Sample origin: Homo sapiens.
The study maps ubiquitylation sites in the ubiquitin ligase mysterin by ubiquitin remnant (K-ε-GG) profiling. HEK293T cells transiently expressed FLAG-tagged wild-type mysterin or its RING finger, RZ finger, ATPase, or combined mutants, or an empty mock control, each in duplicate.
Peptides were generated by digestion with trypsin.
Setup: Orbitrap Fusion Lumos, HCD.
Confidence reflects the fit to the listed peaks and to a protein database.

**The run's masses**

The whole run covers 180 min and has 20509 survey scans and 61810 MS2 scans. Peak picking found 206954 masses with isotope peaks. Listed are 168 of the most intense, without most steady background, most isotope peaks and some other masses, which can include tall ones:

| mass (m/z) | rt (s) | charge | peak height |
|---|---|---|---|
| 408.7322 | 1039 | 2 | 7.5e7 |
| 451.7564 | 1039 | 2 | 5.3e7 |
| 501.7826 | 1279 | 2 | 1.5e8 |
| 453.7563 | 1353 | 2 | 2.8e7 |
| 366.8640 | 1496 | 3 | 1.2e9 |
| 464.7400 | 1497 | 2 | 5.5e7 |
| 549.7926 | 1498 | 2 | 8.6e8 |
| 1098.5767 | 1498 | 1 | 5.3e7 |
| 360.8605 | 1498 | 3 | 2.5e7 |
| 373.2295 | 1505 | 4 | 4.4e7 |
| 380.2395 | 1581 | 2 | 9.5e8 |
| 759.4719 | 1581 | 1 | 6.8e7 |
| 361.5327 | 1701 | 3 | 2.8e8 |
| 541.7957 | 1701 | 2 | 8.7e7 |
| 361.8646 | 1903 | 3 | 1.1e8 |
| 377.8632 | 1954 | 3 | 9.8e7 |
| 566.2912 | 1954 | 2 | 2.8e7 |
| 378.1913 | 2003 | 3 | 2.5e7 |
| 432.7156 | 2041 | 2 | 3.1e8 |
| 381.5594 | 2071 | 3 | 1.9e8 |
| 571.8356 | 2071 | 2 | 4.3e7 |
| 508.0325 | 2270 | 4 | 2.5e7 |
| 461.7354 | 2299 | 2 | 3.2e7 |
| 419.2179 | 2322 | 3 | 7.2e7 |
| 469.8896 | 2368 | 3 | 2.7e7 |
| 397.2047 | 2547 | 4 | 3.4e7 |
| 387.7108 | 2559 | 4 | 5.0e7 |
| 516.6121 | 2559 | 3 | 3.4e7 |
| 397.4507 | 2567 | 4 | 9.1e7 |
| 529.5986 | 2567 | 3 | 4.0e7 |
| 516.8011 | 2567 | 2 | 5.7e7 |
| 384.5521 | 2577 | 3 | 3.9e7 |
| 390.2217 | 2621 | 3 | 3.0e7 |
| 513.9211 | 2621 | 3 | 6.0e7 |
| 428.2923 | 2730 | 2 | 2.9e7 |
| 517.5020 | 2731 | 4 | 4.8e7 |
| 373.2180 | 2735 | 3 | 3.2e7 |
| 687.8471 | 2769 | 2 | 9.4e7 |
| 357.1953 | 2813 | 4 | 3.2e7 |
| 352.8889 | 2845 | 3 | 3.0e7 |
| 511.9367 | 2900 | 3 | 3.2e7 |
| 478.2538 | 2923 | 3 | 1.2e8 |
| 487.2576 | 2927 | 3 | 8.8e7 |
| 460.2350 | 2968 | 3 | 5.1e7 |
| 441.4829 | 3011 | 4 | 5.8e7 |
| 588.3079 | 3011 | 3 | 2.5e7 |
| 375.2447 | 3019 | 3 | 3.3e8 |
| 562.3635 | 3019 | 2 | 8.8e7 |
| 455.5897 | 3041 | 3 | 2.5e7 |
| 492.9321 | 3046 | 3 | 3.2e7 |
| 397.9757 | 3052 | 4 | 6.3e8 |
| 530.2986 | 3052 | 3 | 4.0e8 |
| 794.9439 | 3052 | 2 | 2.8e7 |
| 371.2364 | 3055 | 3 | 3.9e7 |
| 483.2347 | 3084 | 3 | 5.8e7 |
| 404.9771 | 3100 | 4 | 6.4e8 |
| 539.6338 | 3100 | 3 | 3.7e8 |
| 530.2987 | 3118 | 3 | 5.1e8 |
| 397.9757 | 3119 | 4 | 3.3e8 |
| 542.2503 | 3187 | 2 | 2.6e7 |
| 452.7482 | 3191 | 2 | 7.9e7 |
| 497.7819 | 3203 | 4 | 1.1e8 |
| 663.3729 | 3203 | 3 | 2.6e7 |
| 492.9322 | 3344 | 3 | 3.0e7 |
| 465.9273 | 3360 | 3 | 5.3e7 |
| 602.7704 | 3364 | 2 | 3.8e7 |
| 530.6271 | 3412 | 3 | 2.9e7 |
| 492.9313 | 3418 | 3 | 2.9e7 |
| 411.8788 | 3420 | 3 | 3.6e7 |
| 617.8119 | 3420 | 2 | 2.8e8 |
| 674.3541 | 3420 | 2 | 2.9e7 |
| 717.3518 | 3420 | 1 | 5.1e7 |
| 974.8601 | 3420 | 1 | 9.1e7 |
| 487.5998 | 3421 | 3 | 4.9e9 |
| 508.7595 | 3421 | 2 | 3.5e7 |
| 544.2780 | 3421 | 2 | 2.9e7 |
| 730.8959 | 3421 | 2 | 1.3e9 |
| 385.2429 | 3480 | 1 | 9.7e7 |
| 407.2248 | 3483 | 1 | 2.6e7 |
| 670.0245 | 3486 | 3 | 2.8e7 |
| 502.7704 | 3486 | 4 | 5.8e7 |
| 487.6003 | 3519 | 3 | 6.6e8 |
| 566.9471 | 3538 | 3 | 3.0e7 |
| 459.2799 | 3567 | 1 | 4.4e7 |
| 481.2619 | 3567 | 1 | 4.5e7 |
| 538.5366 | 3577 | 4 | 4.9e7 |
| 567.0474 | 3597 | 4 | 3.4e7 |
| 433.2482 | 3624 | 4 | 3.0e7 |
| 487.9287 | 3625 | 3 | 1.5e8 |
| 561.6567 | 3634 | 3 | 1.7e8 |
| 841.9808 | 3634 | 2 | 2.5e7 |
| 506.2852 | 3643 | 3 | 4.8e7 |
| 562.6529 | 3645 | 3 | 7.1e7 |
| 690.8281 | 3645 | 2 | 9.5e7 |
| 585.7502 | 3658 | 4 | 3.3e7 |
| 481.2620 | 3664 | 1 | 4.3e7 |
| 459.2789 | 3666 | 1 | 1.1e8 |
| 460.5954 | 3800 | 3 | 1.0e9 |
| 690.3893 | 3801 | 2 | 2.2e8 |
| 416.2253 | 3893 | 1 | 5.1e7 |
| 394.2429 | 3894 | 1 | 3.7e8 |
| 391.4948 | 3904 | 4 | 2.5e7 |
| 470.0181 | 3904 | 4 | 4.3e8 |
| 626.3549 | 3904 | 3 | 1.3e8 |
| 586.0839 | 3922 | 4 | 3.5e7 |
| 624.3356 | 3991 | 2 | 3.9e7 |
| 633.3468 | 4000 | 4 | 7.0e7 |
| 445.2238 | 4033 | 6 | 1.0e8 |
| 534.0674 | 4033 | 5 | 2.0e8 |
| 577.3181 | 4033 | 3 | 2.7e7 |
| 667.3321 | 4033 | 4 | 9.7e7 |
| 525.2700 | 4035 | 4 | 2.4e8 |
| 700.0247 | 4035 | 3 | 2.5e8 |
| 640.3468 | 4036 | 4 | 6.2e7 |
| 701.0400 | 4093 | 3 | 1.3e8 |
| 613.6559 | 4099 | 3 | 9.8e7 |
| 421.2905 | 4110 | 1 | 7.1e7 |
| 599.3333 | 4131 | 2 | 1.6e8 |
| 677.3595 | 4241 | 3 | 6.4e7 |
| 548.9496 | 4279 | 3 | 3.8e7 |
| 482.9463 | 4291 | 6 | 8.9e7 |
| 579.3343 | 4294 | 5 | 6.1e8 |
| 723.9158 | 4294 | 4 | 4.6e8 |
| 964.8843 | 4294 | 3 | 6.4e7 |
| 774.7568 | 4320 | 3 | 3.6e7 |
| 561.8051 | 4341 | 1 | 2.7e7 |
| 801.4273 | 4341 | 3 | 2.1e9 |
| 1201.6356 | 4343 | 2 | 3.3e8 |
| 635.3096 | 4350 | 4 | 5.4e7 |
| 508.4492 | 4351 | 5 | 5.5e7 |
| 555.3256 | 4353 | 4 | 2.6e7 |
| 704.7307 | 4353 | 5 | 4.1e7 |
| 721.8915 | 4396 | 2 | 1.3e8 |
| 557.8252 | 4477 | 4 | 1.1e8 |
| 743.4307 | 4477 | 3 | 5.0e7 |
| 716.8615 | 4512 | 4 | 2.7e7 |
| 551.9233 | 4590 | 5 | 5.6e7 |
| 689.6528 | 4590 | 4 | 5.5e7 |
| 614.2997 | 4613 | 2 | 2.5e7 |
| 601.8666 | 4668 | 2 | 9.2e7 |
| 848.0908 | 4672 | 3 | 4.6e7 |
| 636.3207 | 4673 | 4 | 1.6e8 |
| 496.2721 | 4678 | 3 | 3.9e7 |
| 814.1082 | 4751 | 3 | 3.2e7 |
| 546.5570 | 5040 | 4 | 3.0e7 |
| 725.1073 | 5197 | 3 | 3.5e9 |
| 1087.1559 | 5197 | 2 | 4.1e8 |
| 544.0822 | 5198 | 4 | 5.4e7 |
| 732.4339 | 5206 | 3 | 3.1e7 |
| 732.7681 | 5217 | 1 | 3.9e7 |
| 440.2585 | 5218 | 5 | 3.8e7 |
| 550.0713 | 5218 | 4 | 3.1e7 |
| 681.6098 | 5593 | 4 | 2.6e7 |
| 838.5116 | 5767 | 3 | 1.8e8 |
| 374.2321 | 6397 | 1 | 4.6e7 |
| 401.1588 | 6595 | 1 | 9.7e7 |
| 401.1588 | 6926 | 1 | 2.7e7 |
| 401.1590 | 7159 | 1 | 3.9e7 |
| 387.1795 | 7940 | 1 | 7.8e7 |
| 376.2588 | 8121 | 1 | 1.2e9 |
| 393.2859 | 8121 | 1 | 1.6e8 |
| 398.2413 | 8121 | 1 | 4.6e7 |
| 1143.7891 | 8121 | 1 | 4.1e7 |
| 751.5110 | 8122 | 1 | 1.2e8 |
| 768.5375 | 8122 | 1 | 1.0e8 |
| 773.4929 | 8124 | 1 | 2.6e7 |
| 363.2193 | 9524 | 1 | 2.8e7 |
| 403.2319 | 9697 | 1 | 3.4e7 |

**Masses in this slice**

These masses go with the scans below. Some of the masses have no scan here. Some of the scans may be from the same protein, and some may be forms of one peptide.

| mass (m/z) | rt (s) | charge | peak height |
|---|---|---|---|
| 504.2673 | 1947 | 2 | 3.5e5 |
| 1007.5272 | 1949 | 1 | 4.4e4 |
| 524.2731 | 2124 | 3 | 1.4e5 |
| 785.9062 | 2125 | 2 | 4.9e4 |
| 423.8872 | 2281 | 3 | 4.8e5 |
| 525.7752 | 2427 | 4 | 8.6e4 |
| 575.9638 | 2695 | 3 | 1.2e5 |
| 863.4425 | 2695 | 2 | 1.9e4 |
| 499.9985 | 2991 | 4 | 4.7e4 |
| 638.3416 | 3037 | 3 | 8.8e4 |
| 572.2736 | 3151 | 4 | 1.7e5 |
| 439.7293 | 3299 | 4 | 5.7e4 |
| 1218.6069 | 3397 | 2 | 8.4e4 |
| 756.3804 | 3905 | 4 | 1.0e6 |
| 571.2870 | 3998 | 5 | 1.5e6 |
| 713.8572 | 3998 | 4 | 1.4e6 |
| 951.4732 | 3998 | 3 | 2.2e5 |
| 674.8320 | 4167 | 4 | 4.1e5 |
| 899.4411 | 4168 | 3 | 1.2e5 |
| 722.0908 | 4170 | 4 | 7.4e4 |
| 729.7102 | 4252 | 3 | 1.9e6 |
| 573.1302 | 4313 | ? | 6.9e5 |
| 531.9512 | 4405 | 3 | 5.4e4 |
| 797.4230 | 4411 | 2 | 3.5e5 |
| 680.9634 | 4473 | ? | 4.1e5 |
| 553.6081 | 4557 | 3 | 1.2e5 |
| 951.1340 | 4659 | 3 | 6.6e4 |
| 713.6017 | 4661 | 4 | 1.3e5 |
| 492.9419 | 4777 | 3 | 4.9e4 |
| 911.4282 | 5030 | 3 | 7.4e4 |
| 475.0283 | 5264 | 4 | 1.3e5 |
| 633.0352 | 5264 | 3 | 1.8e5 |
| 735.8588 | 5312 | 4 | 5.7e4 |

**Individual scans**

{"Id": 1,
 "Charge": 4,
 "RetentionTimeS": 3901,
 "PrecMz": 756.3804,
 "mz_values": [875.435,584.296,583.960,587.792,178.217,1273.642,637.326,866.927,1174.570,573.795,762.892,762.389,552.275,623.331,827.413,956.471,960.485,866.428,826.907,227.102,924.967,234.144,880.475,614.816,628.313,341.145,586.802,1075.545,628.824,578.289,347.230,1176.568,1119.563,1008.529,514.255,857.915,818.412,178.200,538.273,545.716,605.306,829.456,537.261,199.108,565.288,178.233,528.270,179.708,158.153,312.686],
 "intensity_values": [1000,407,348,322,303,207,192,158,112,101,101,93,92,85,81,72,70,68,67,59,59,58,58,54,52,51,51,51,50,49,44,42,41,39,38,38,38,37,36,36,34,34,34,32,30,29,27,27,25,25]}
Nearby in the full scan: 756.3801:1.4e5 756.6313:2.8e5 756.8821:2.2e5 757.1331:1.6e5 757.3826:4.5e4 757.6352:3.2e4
Candidate peptides: {"TPKEK(gg)EEFAVPENSSVQQFKEEISK": "55%", "TPK(gg)EKEEFAVPENSSVQQFKEEISK": "40%"}
Too few site-determining ions to place the modification firmly.
From: Ubiquilin-1 (UBQLN1, Q9UMX0)
Annotated peaks (top candidate):
- 199.108: b2
- 227.102: int PE
- 234.144: y2
- 341.145: int PEN
- 347.230: y3
- 552.275: b8++
- 583.960: y15+++
- 584.296: y15+++ iso1
- 587.792: b9++
- 605.306: y5
- 628.313: b10-H2O++
- 637.326: b10++
- 762.389: y13++
- 762.892: y13++ iso1
- 826.907: y14++
- 827.413: b6
- 866.428: y15-H2O++
- 866.927: y15-NH3++
- 875.435: y15++
- 880.475: y7
- 924.967: y16++
- 956.471: b7
- 960.485: y17++
- 1008.529: y8
- 1119.563: y9-NH3
- 1174.570: b9
- 1273.642: b10

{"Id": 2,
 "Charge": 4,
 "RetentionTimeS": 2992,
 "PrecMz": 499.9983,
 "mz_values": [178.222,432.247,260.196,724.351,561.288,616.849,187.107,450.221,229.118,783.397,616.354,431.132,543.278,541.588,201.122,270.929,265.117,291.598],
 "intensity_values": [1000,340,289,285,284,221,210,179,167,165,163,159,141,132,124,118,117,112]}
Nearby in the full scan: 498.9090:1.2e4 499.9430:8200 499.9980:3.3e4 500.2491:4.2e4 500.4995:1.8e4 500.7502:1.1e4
Candidate peptides: {"LDTKEEK(gg)SVEYEGDLK": "45%", "LDTK(gg)EEKSVEYEGDLK": "45%"}
Too few site-determining ions to place the modification firmly.
From: TP53-binding protein 1 (TP53BP1, Q12888)
Annotated peaks (top candidate):
- 187.107: int SV
- 201.122: a2
- 229.118: b2
- 260.196: y2
- 432.247: y4
- 541.588: b13+++
- 543.278: y5-H2O
- 561.288: y5
- 724.351: y6

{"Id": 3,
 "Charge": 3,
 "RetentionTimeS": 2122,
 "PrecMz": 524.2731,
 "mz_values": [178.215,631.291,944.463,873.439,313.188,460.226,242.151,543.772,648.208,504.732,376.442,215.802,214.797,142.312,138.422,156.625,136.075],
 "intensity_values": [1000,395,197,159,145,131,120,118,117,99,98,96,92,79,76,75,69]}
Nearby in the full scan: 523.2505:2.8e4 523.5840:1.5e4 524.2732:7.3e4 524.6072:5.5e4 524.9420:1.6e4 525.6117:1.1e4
Candidate peptides: {"AAVAATAAAK(gg)GNGGGGGR": "90%"}
From: Very-long-chain (3R)-3-hydroxyacyl-CoA dehydratase 2 (HACD2, Q6Y1H2)
Annotated peaks:
- 242.151: b3
- 313.188: b4
- 460.226: y6
- 543.772: y12++
- 631.291: y8
- 873.439: y9
- 944.463: y10

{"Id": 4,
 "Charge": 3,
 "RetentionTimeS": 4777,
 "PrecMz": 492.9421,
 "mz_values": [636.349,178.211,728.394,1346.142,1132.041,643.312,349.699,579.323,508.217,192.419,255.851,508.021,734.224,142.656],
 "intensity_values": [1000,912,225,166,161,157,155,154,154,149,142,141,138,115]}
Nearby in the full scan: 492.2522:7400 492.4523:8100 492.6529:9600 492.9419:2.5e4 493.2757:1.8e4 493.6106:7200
Candidate peptides: {"LK(gg)WWIGYLQR": "90%"}
From: Inactive ubiquitin thioesterase OTULINL (OTULINL, Q9NUU6)
Annotated peaks:
- 579.323: y4
- 636.349: y5
- 728.394: b4

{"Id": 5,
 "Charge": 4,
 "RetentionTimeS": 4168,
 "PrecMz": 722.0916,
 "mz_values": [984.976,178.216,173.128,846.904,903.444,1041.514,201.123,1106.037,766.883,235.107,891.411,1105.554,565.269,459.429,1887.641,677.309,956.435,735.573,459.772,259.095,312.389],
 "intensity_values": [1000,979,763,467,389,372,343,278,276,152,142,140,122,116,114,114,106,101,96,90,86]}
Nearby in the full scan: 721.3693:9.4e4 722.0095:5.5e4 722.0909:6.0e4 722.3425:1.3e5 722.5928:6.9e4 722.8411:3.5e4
Candidate peptides: {"SLEEGC(cam)QIYLC(cam)GTK(gg)SDLLEEDRR": "90%"}
From: Ras-related protein Rab-24 (RAB24, Q969Q5)
Annotated peaks:
- 173.128: a2
- 201.123: b2
- 259.095: int EE
- 766.883: y12++
- 846.904: y13++
- 903.444: y14++
- 984.976: y15++
- 1041.514: y16++
- 1105.554: y17++

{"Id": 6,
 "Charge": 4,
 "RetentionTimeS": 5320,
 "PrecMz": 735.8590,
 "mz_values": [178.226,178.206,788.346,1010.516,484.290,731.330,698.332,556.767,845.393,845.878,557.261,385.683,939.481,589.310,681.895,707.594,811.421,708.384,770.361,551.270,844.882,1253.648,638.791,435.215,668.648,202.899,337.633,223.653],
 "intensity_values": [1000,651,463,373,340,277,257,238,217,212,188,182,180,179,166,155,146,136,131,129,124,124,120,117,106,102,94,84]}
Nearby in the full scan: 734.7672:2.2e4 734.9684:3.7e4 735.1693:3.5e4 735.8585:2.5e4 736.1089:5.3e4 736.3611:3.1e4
Candidate peptides: {"RVDFHDVQDYADNIK(gg)AQLFETSSK": "90%"}
From: Ras-related protein Rab-24 (RAB24, Q969Q5)
Annotated peaks:
- 385.683: b6++
- 435.215: b7++
- 551.270: y5
- 556.767: b9++
- 698.332: y6
- 731.330: b12++
- 770.361: b6
- 788.346: b13++
- 811.421: y7
- 844.882: b14++
- 939.481: y8
- 1010.516: y9

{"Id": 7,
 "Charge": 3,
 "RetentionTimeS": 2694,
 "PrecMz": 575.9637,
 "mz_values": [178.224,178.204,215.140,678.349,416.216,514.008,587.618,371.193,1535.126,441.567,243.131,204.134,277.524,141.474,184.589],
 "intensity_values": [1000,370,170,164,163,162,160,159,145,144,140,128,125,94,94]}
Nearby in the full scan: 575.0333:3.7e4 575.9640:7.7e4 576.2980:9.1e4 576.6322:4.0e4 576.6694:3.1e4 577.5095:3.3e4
Candidate peptides: {"LEQIAAEQK(gg)ANPDGK": "90%"}
From: RNA-binding protein Raly (RALY, Q9UKM9)
Annotated peaks:
- 204.134: y2
- 215.140: a2
- 243.131: b2
- 371.193: b3
- 416.216: y4
- 678.349: y12++

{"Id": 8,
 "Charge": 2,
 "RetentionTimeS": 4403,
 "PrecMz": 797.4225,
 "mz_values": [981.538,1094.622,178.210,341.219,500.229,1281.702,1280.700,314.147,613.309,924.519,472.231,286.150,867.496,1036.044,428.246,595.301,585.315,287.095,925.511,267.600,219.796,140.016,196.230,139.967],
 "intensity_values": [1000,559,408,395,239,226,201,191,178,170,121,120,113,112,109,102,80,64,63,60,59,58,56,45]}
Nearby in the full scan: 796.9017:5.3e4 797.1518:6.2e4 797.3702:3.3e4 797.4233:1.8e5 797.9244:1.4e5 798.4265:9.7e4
Candidate peptides: {"GGAGAWLGGPAASLSPPK": "90%"}
From: snRNA-activating protein complex subunit 4 (SNAPC4, Q5SXM2)
Annotated peaks:
- 286.150: a5
- 314.147: b5
- 341.219: y3
- 428.246: y4
- 472.231: a6
- 500.229: b6
- 585.315: a7
- 595.301: b7-H2O
- 613.309: b7
- 867.496: y9
- 924.519: y10
- 981.538: y11
- 1094.622: y12
- 1280.700: y13
- 1281.702: y13 iso1

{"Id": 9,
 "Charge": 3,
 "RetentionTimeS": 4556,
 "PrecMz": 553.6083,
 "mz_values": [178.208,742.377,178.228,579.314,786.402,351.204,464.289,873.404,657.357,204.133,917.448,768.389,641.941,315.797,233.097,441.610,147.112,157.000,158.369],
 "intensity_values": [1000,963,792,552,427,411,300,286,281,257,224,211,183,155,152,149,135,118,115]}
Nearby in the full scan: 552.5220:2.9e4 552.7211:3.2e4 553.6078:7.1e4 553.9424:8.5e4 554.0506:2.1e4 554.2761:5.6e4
Candidate peptides: {"K(gg)ITAEEMYDIFGK": "99%"}
From: Splicing factor 3B subunit 6 (SF3B6, Q9Y3B4)
Annotated peaks:
- 147.112: y1
- 204.133: y2
- 351.204: y3
- 464.289: y4
- 579.314: y5
- 657.357: b5
- 742.377: y6
- 768.389: b6-H2O
- 786.402: b6
- 873.404: y7
- 917.448: b7

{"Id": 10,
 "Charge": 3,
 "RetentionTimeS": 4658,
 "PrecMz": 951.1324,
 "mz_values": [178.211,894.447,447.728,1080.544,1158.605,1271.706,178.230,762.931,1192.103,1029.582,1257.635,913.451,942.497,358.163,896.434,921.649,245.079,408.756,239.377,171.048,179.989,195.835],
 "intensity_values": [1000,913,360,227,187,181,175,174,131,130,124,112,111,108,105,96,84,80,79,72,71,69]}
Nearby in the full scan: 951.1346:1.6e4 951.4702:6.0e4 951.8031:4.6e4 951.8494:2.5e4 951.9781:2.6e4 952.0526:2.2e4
Candidate peptides: {"DAETGK(gg)ILWQGTEDLSVPGVEHEAR": "60%", "other": "40%"}
From: Retinal rod rhodopsin-sensitive cGMP 3',5'-cyclic phosphodiesterase subunit delta (PDE6D, O43924), if the peptide is right
Annotated peaks:
- 358.163: int EDL
- 447.728: y8++
- 894.447: y8
- 942.497: b8
- 1080.544: y10

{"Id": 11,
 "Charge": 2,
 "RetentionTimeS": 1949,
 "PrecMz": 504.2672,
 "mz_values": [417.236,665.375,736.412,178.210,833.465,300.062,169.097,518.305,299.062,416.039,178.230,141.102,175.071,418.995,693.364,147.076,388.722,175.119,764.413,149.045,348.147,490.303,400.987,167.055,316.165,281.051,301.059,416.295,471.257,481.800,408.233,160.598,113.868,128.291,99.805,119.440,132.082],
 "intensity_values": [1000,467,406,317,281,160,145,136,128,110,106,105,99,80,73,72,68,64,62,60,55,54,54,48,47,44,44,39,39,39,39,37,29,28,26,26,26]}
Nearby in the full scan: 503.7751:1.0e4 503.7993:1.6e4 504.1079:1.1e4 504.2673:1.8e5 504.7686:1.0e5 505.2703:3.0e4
Candidate peptides: {"SSPAFTK(gg)R": "99%"}
From: Ubiquitin thioesterase OTU1 (YOD1, Q5VVQ6)
Annotated peaks:
- 141.102: int PA-CO
- 147.076: a2
- 169.097: int PA
- 175.071: b2
- 175.119: y1
- 316.165: int PAF
- 408.233: y6-H2O++
- 417.236: y6++
- 518.305: y3
- 665.375: y4
- 736.412: y5
- 833.465: y6

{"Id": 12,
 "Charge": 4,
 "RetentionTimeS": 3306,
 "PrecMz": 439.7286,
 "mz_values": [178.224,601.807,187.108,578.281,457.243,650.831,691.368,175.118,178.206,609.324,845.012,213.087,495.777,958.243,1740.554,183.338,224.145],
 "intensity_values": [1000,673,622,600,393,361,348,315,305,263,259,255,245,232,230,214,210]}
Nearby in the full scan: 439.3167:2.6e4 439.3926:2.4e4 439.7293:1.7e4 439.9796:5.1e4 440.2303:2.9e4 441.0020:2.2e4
Candidate peptides: {"DVK(gg)PPDLWIHHER": "99%"}
From: Neogenin (NEO1, Q92859)
Annotated peaks:
- 175.118: y1
- 187.108: a2
- 213.087: int PD
- 457.243: b3
- 495.777: y7++
- 578.281: y4
- 601.807: y9++
- 691.368: y5

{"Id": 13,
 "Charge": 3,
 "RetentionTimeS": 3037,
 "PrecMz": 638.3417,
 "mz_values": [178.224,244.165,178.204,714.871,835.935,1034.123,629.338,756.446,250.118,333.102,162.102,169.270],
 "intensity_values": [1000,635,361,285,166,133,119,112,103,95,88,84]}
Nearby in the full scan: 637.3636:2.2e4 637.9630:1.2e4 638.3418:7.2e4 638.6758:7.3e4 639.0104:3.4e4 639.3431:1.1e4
Candidate peptides: {"(ac)-SLK(gg)LQASNVTNKNDPK": "55%", "other": "45%"}
From: RNA-binding protein Raly (RALY, Q9UKM9), if the peptide is right
Annotated peaks:
- 244.165: y2
- 714.871: y13++
- 835.935: y14++

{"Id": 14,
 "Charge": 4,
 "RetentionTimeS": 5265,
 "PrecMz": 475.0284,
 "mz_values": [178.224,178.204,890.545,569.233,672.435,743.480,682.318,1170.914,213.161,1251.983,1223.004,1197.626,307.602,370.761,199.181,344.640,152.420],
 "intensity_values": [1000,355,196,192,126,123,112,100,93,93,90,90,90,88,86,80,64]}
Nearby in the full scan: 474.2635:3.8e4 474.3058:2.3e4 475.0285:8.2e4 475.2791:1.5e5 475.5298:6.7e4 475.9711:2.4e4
Candidate peptides: {"SHTDQLVLIFAGK(gg)ILK": "85%", "other": "15%"}
From: Ubiquilin-1 (UBQLN1, Q9UMX0)
Annotated peaks:
- 569.233: b5
- 682.318: b6
- 743.480: y6
- 890.545: y7

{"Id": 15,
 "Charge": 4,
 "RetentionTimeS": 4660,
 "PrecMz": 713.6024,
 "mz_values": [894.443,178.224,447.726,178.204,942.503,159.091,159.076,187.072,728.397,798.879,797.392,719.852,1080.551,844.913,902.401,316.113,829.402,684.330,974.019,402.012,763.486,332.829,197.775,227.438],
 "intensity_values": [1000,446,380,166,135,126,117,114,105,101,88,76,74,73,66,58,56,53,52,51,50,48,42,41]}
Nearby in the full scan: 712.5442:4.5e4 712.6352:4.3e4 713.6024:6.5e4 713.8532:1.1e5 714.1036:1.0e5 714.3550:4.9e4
Candidate peptides: {"DAETGK(gg)ILWQGTEDLSVPGVEHEAR": "90%"}
From: Retinal rod rhodopsin-sensitive cGMP 3',5'-cyclic phosphodiesterase subunit delta (PDE6D, O43924)
Annotated peaks:
- 159.076: a2
- 159.091: Imm-W
- 187.072: b2
- 316.113: b3
- 447.726: y8++
- 797.392: y7
- 829.402: b7
- 894.443: y8
- 942.503: b8
- 1080.551: y10

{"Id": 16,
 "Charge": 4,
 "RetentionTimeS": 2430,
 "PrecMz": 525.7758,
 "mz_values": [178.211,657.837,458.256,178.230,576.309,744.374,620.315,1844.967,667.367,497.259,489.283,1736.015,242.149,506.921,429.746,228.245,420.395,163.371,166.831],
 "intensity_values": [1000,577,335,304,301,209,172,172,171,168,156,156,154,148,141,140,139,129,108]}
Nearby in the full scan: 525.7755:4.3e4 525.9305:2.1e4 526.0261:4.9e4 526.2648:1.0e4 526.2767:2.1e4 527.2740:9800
Candidate peptides: {"LQASNVTNKNDPK(gg)SINSR": "85%", "other": "15%"}
From: RNA-binding protein Raly (RALY, Q9UKM9)
Annotated peaks:
- 242.149: b2
- 458.256: y7++
- 489.283: y4
- 576.309: y5
- 620.315: y16+++
- 744.374: y12++

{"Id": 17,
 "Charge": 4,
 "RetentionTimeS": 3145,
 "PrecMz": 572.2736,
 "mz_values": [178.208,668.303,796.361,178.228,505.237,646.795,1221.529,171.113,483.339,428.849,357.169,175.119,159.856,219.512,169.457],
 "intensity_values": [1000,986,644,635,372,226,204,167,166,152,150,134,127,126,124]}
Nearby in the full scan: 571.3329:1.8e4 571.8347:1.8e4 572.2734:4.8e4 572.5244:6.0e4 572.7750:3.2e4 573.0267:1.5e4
Candidate peptides: {"VAGC(cam)SVHK(gg)GYAFVQYSNER": "90%"}
From: RNA-binding protein Raly (RALY, Q9UKM9)
Annotated peaks:
- 171.113: b2
- 175.119: y1
- 505.237: y4
- 668.303: y5
- 796.361: y6

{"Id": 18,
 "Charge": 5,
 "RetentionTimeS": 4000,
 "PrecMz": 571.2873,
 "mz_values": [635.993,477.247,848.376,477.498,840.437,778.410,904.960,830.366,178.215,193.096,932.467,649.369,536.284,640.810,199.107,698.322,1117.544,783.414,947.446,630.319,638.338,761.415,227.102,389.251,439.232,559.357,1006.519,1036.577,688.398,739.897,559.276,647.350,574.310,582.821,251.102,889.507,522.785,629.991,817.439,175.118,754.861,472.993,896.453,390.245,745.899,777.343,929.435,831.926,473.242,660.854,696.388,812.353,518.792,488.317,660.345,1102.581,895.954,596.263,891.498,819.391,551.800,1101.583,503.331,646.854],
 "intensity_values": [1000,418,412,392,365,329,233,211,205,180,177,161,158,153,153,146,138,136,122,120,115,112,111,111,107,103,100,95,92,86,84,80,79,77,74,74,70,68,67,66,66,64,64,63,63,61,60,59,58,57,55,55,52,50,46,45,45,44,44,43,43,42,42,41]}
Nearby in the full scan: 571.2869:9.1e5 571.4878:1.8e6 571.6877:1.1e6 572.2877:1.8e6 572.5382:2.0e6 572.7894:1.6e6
Candidate peptides: {"EK(gg)EEFAVPENSSVQQFKEEISKR": "99%"}
From: Ubiquilin-1 (UBQLN1, Q9UMX0)
Annotated peaks:
- 175.118: y1
- 199.107: int PE-CO
- 227.102: int PE
- 390.245: y3
- 473.242: a3
- 503.331: y4
- 518.792: y8++
- 574.310: y9-NH3++
- 582.821: y9++
- 635.993: y16+++
- 638.338: y10-NH3++
- 646.854: y10++
- 696.388: y11++
- 739.897: y12++
- 761.415: y6
- 777.343: b5
- 783.414: y13++
- 830.366: b6-H2O
- 831.926: y14-NH3++
- 840.437: y14++
- 848.376: b6
- 889.507: y7
- 895.954: y15-H2O++
- 896.453: y15-NH3++
- 904.960: y15++
- 929.435: b7-H2O
- 947.446: b7
- 1036.577: y8

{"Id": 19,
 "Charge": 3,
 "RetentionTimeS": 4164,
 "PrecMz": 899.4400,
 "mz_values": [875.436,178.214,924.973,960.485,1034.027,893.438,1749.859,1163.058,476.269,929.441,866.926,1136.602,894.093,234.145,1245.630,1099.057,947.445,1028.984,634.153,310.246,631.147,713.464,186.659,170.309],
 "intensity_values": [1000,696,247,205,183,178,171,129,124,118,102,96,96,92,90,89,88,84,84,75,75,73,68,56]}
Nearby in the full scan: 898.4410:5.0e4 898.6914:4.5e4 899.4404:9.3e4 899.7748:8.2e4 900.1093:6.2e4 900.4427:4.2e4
Candidate peptides: {"EK(gg)EEFAVPENSSVQQFKEEISK": "90%"}
From: Ubiquilin-1 (UBQLN1, Q9UMX0)
Annotated peaks:
- 234.145: y2
- 476.269: y4
- 866.926: y15-NH3++
- 875.436: y15++
- 893.438: precursor-H2O+++
- 924.973: y16++
- 929.441: b7-H2O
- 947.445: b7
- 960.485: y17++
- 1034.027: y18++
- 1136.602: y9
- 1163.058: y20++
- 1749.859: y15

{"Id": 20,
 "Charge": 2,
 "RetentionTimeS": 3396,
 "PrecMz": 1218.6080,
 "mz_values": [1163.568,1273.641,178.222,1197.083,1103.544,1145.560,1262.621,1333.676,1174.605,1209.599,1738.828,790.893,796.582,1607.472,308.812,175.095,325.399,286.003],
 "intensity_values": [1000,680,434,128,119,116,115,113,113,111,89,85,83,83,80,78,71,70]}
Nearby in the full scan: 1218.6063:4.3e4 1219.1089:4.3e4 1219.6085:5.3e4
Candidate peptides: {"TPK(gg)EKEEFAVPENSSVQQFK": "50%", "TPKEK(gg)EEFAVPENSSVQQFK": "40%"}
Too few site-determining ions to place the modification firmly.
From: Ubiquilin-1 (UBQLN1, Q9UMX0) (or a close relative)
Annotated peaks (top candidate):
- 1103.544: b8
- 1145.560: b19++
- 1163.568: y10
- 1209.599: precursor-H2O++
- 1273.641: b10
- 1333.676: y12
- 1738.828: y15

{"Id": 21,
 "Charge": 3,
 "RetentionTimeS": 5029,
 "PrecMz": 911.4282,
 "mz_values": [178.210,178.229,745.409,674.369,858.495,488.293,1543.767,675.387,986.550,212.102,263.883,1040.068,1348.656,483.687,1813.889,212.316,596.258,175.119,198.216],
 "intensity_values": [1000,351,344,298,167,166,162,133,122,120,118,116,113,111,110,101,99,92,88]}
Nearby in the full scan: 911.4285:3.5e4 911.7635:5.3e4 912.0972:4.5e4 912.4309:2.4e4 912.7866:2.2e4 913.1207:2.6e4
Candidate peptides: {"ASASGFADFTSFGNEEQQLAWAK(gg)R": "90%"}
From: Isoform 2 of Epidermal growth factor receptor substrate 15-like 1 (EPS15L1, Q9UBC2-2)
Annotated peaks:
- 175.119: y1
- 212.102: b3-H2O
- 488.293: y3
- 674.369: y4
- 745.409: y5
- 858.495: y6
- 986.550: y7
- 1543.767: y12

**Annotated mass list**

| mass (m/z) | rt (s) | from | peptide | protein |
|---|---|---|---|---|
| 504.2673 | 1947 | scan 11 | SSPAFTK(gg)R | YOD1 |
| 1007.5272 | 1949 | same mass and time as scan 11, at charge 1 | SSPAFTK(gg)R | YOD1 |
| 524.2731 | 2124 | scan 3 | AAVAATAAAK(gg)GNGGGGGR | HACD2 |
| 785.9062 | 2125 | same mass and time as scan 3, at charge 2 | AAVAATAAAK(gg)GNGGGGGR | HACD2 |
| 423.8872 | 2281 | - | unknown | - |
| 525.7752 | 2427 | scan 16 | LQASNVTNKNDPK(gg)SINSR | RALY |
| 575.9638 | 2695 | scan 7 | LEQIAAEQK(gg)ANPDGK | RALY |
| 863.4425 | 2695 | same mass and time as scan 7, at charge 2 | LEQIAAEQK(gg)ANPDGK | RALY |
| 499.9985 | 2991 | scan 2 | LDTKEEK(gg)SVEYEGDLK (site uncertain) | TP53BP1 |
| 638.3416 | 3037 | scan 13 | (ac)-SLK(gg)LQASNVTNKNDPK (uncertain) | RALY, if the peptide is right |
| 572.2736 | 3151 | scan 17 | VAGC(cam)SVHK(gg)GYAFVQYSNER | RALY |
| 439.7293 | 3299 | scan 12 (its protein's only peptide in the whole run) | DVK(gg)PPDLWIHHER | NEO1 (rests on one peptide) |
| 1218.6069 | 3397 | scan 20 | TPK(gg)EKEEFAVPENSSVQQFK (site uncertain) | UBQLN1 (or a close relative) |
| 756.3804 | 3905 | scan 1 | TPKEK(gg)EEFAVPENSSVQQFKEEISK (site uncertain) | UBQLN1 |
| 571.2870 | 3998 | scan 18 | EK(gg)EEFAVPENSSVQQFKEEISKR | UBQLN1 |
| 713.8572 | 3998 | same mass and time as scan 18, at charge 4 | EK(gg)EEFAVPENSSVQQFKEEISKR | UBQLN1 |
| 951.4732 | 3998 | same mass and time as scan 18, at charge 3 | EK(gg)EEFAVPENSSVQQFKEEISKR | UBQLN1 |
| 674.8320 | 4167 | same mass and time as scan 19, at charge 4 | EK(gg)EEFAVPENSSVQQFKEEISK | UBQLN1 |
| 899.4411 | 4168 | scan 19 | EK(gg)EEFAVPENSSVQQFKEEISK | UBQLN1 |
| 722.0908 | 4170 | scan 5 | SLEEGC(cam)QIYLC(cam)GTK(gg)SDLLEEDRR | RAB24 |
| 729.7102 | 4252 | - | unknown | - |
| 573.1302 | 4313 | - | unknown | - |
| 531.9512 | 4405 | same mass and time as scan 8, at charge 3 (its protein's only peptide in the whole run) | GGAGAWLGGPAASLSPPK | SNAPC4 (rests on one peptide) |
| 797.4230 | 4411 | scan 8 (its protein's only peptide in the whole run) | GGAGAWLGGPAASLSPPK | SNAPC4 (rests on one peptide) |
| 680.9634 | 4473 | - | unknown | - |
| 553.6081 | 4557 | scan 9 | K(gg)ITAEEMYDIFGK | SF3B6 |
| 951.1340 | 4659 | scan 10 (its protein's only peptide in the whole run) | DAETGK(gg)ILWQGTEDLSVPGVEHEAR (uncertain) | PDE6D, if the peptide is right (rests on one peptide) |
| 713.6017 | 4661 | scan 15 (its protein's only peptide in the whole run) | DAETGK(gg)ILWQGTEDLSVPGVEHEAR | PDE6D (rests on one peptide) |
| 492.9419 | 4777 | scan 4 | LK(gg)WWIGYLQR | OTULINL |
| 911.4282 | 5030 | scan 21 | ASASGFADFTSFGNEEQQLAWAK(gg)R | EPS15L1 |
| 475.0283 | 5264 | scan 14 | SHTDQLVLIFAGK(gg)ILK | UBQLN1 |
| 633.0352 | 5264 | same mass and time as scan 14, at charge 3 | SHTDQLVLIFAGK(gg)ILK | UBQLN1 |
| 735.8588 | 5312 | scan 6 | RVDFHDVQDYADNIK(gg)AQLFETSSK | RAB24 |

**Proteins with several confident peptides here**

- Scans 1, 14, 18, 19 and 20: 5 peptides of Ubiquilin-1 (UBQLN1, Q9UMX0). These scans cover residues 43-68 and 71-86 of its 589 residues. 1 of the peptides could also come from a close relative.
- Scans 5 and 6: 2 peptides of Ras-related protein Rab-24 (RAB24, Q969Q5). These scans cover residues 108-130 and 133-156 of its 203 residues.
- Scans 7, 16 and 17: 3 peptides of RNA-binding protein Raly (RALY, Q9UKM9). These scans cover residues 5-22, 48-66 and 208-222 of its 306 residues. Scan 13 may belong here too.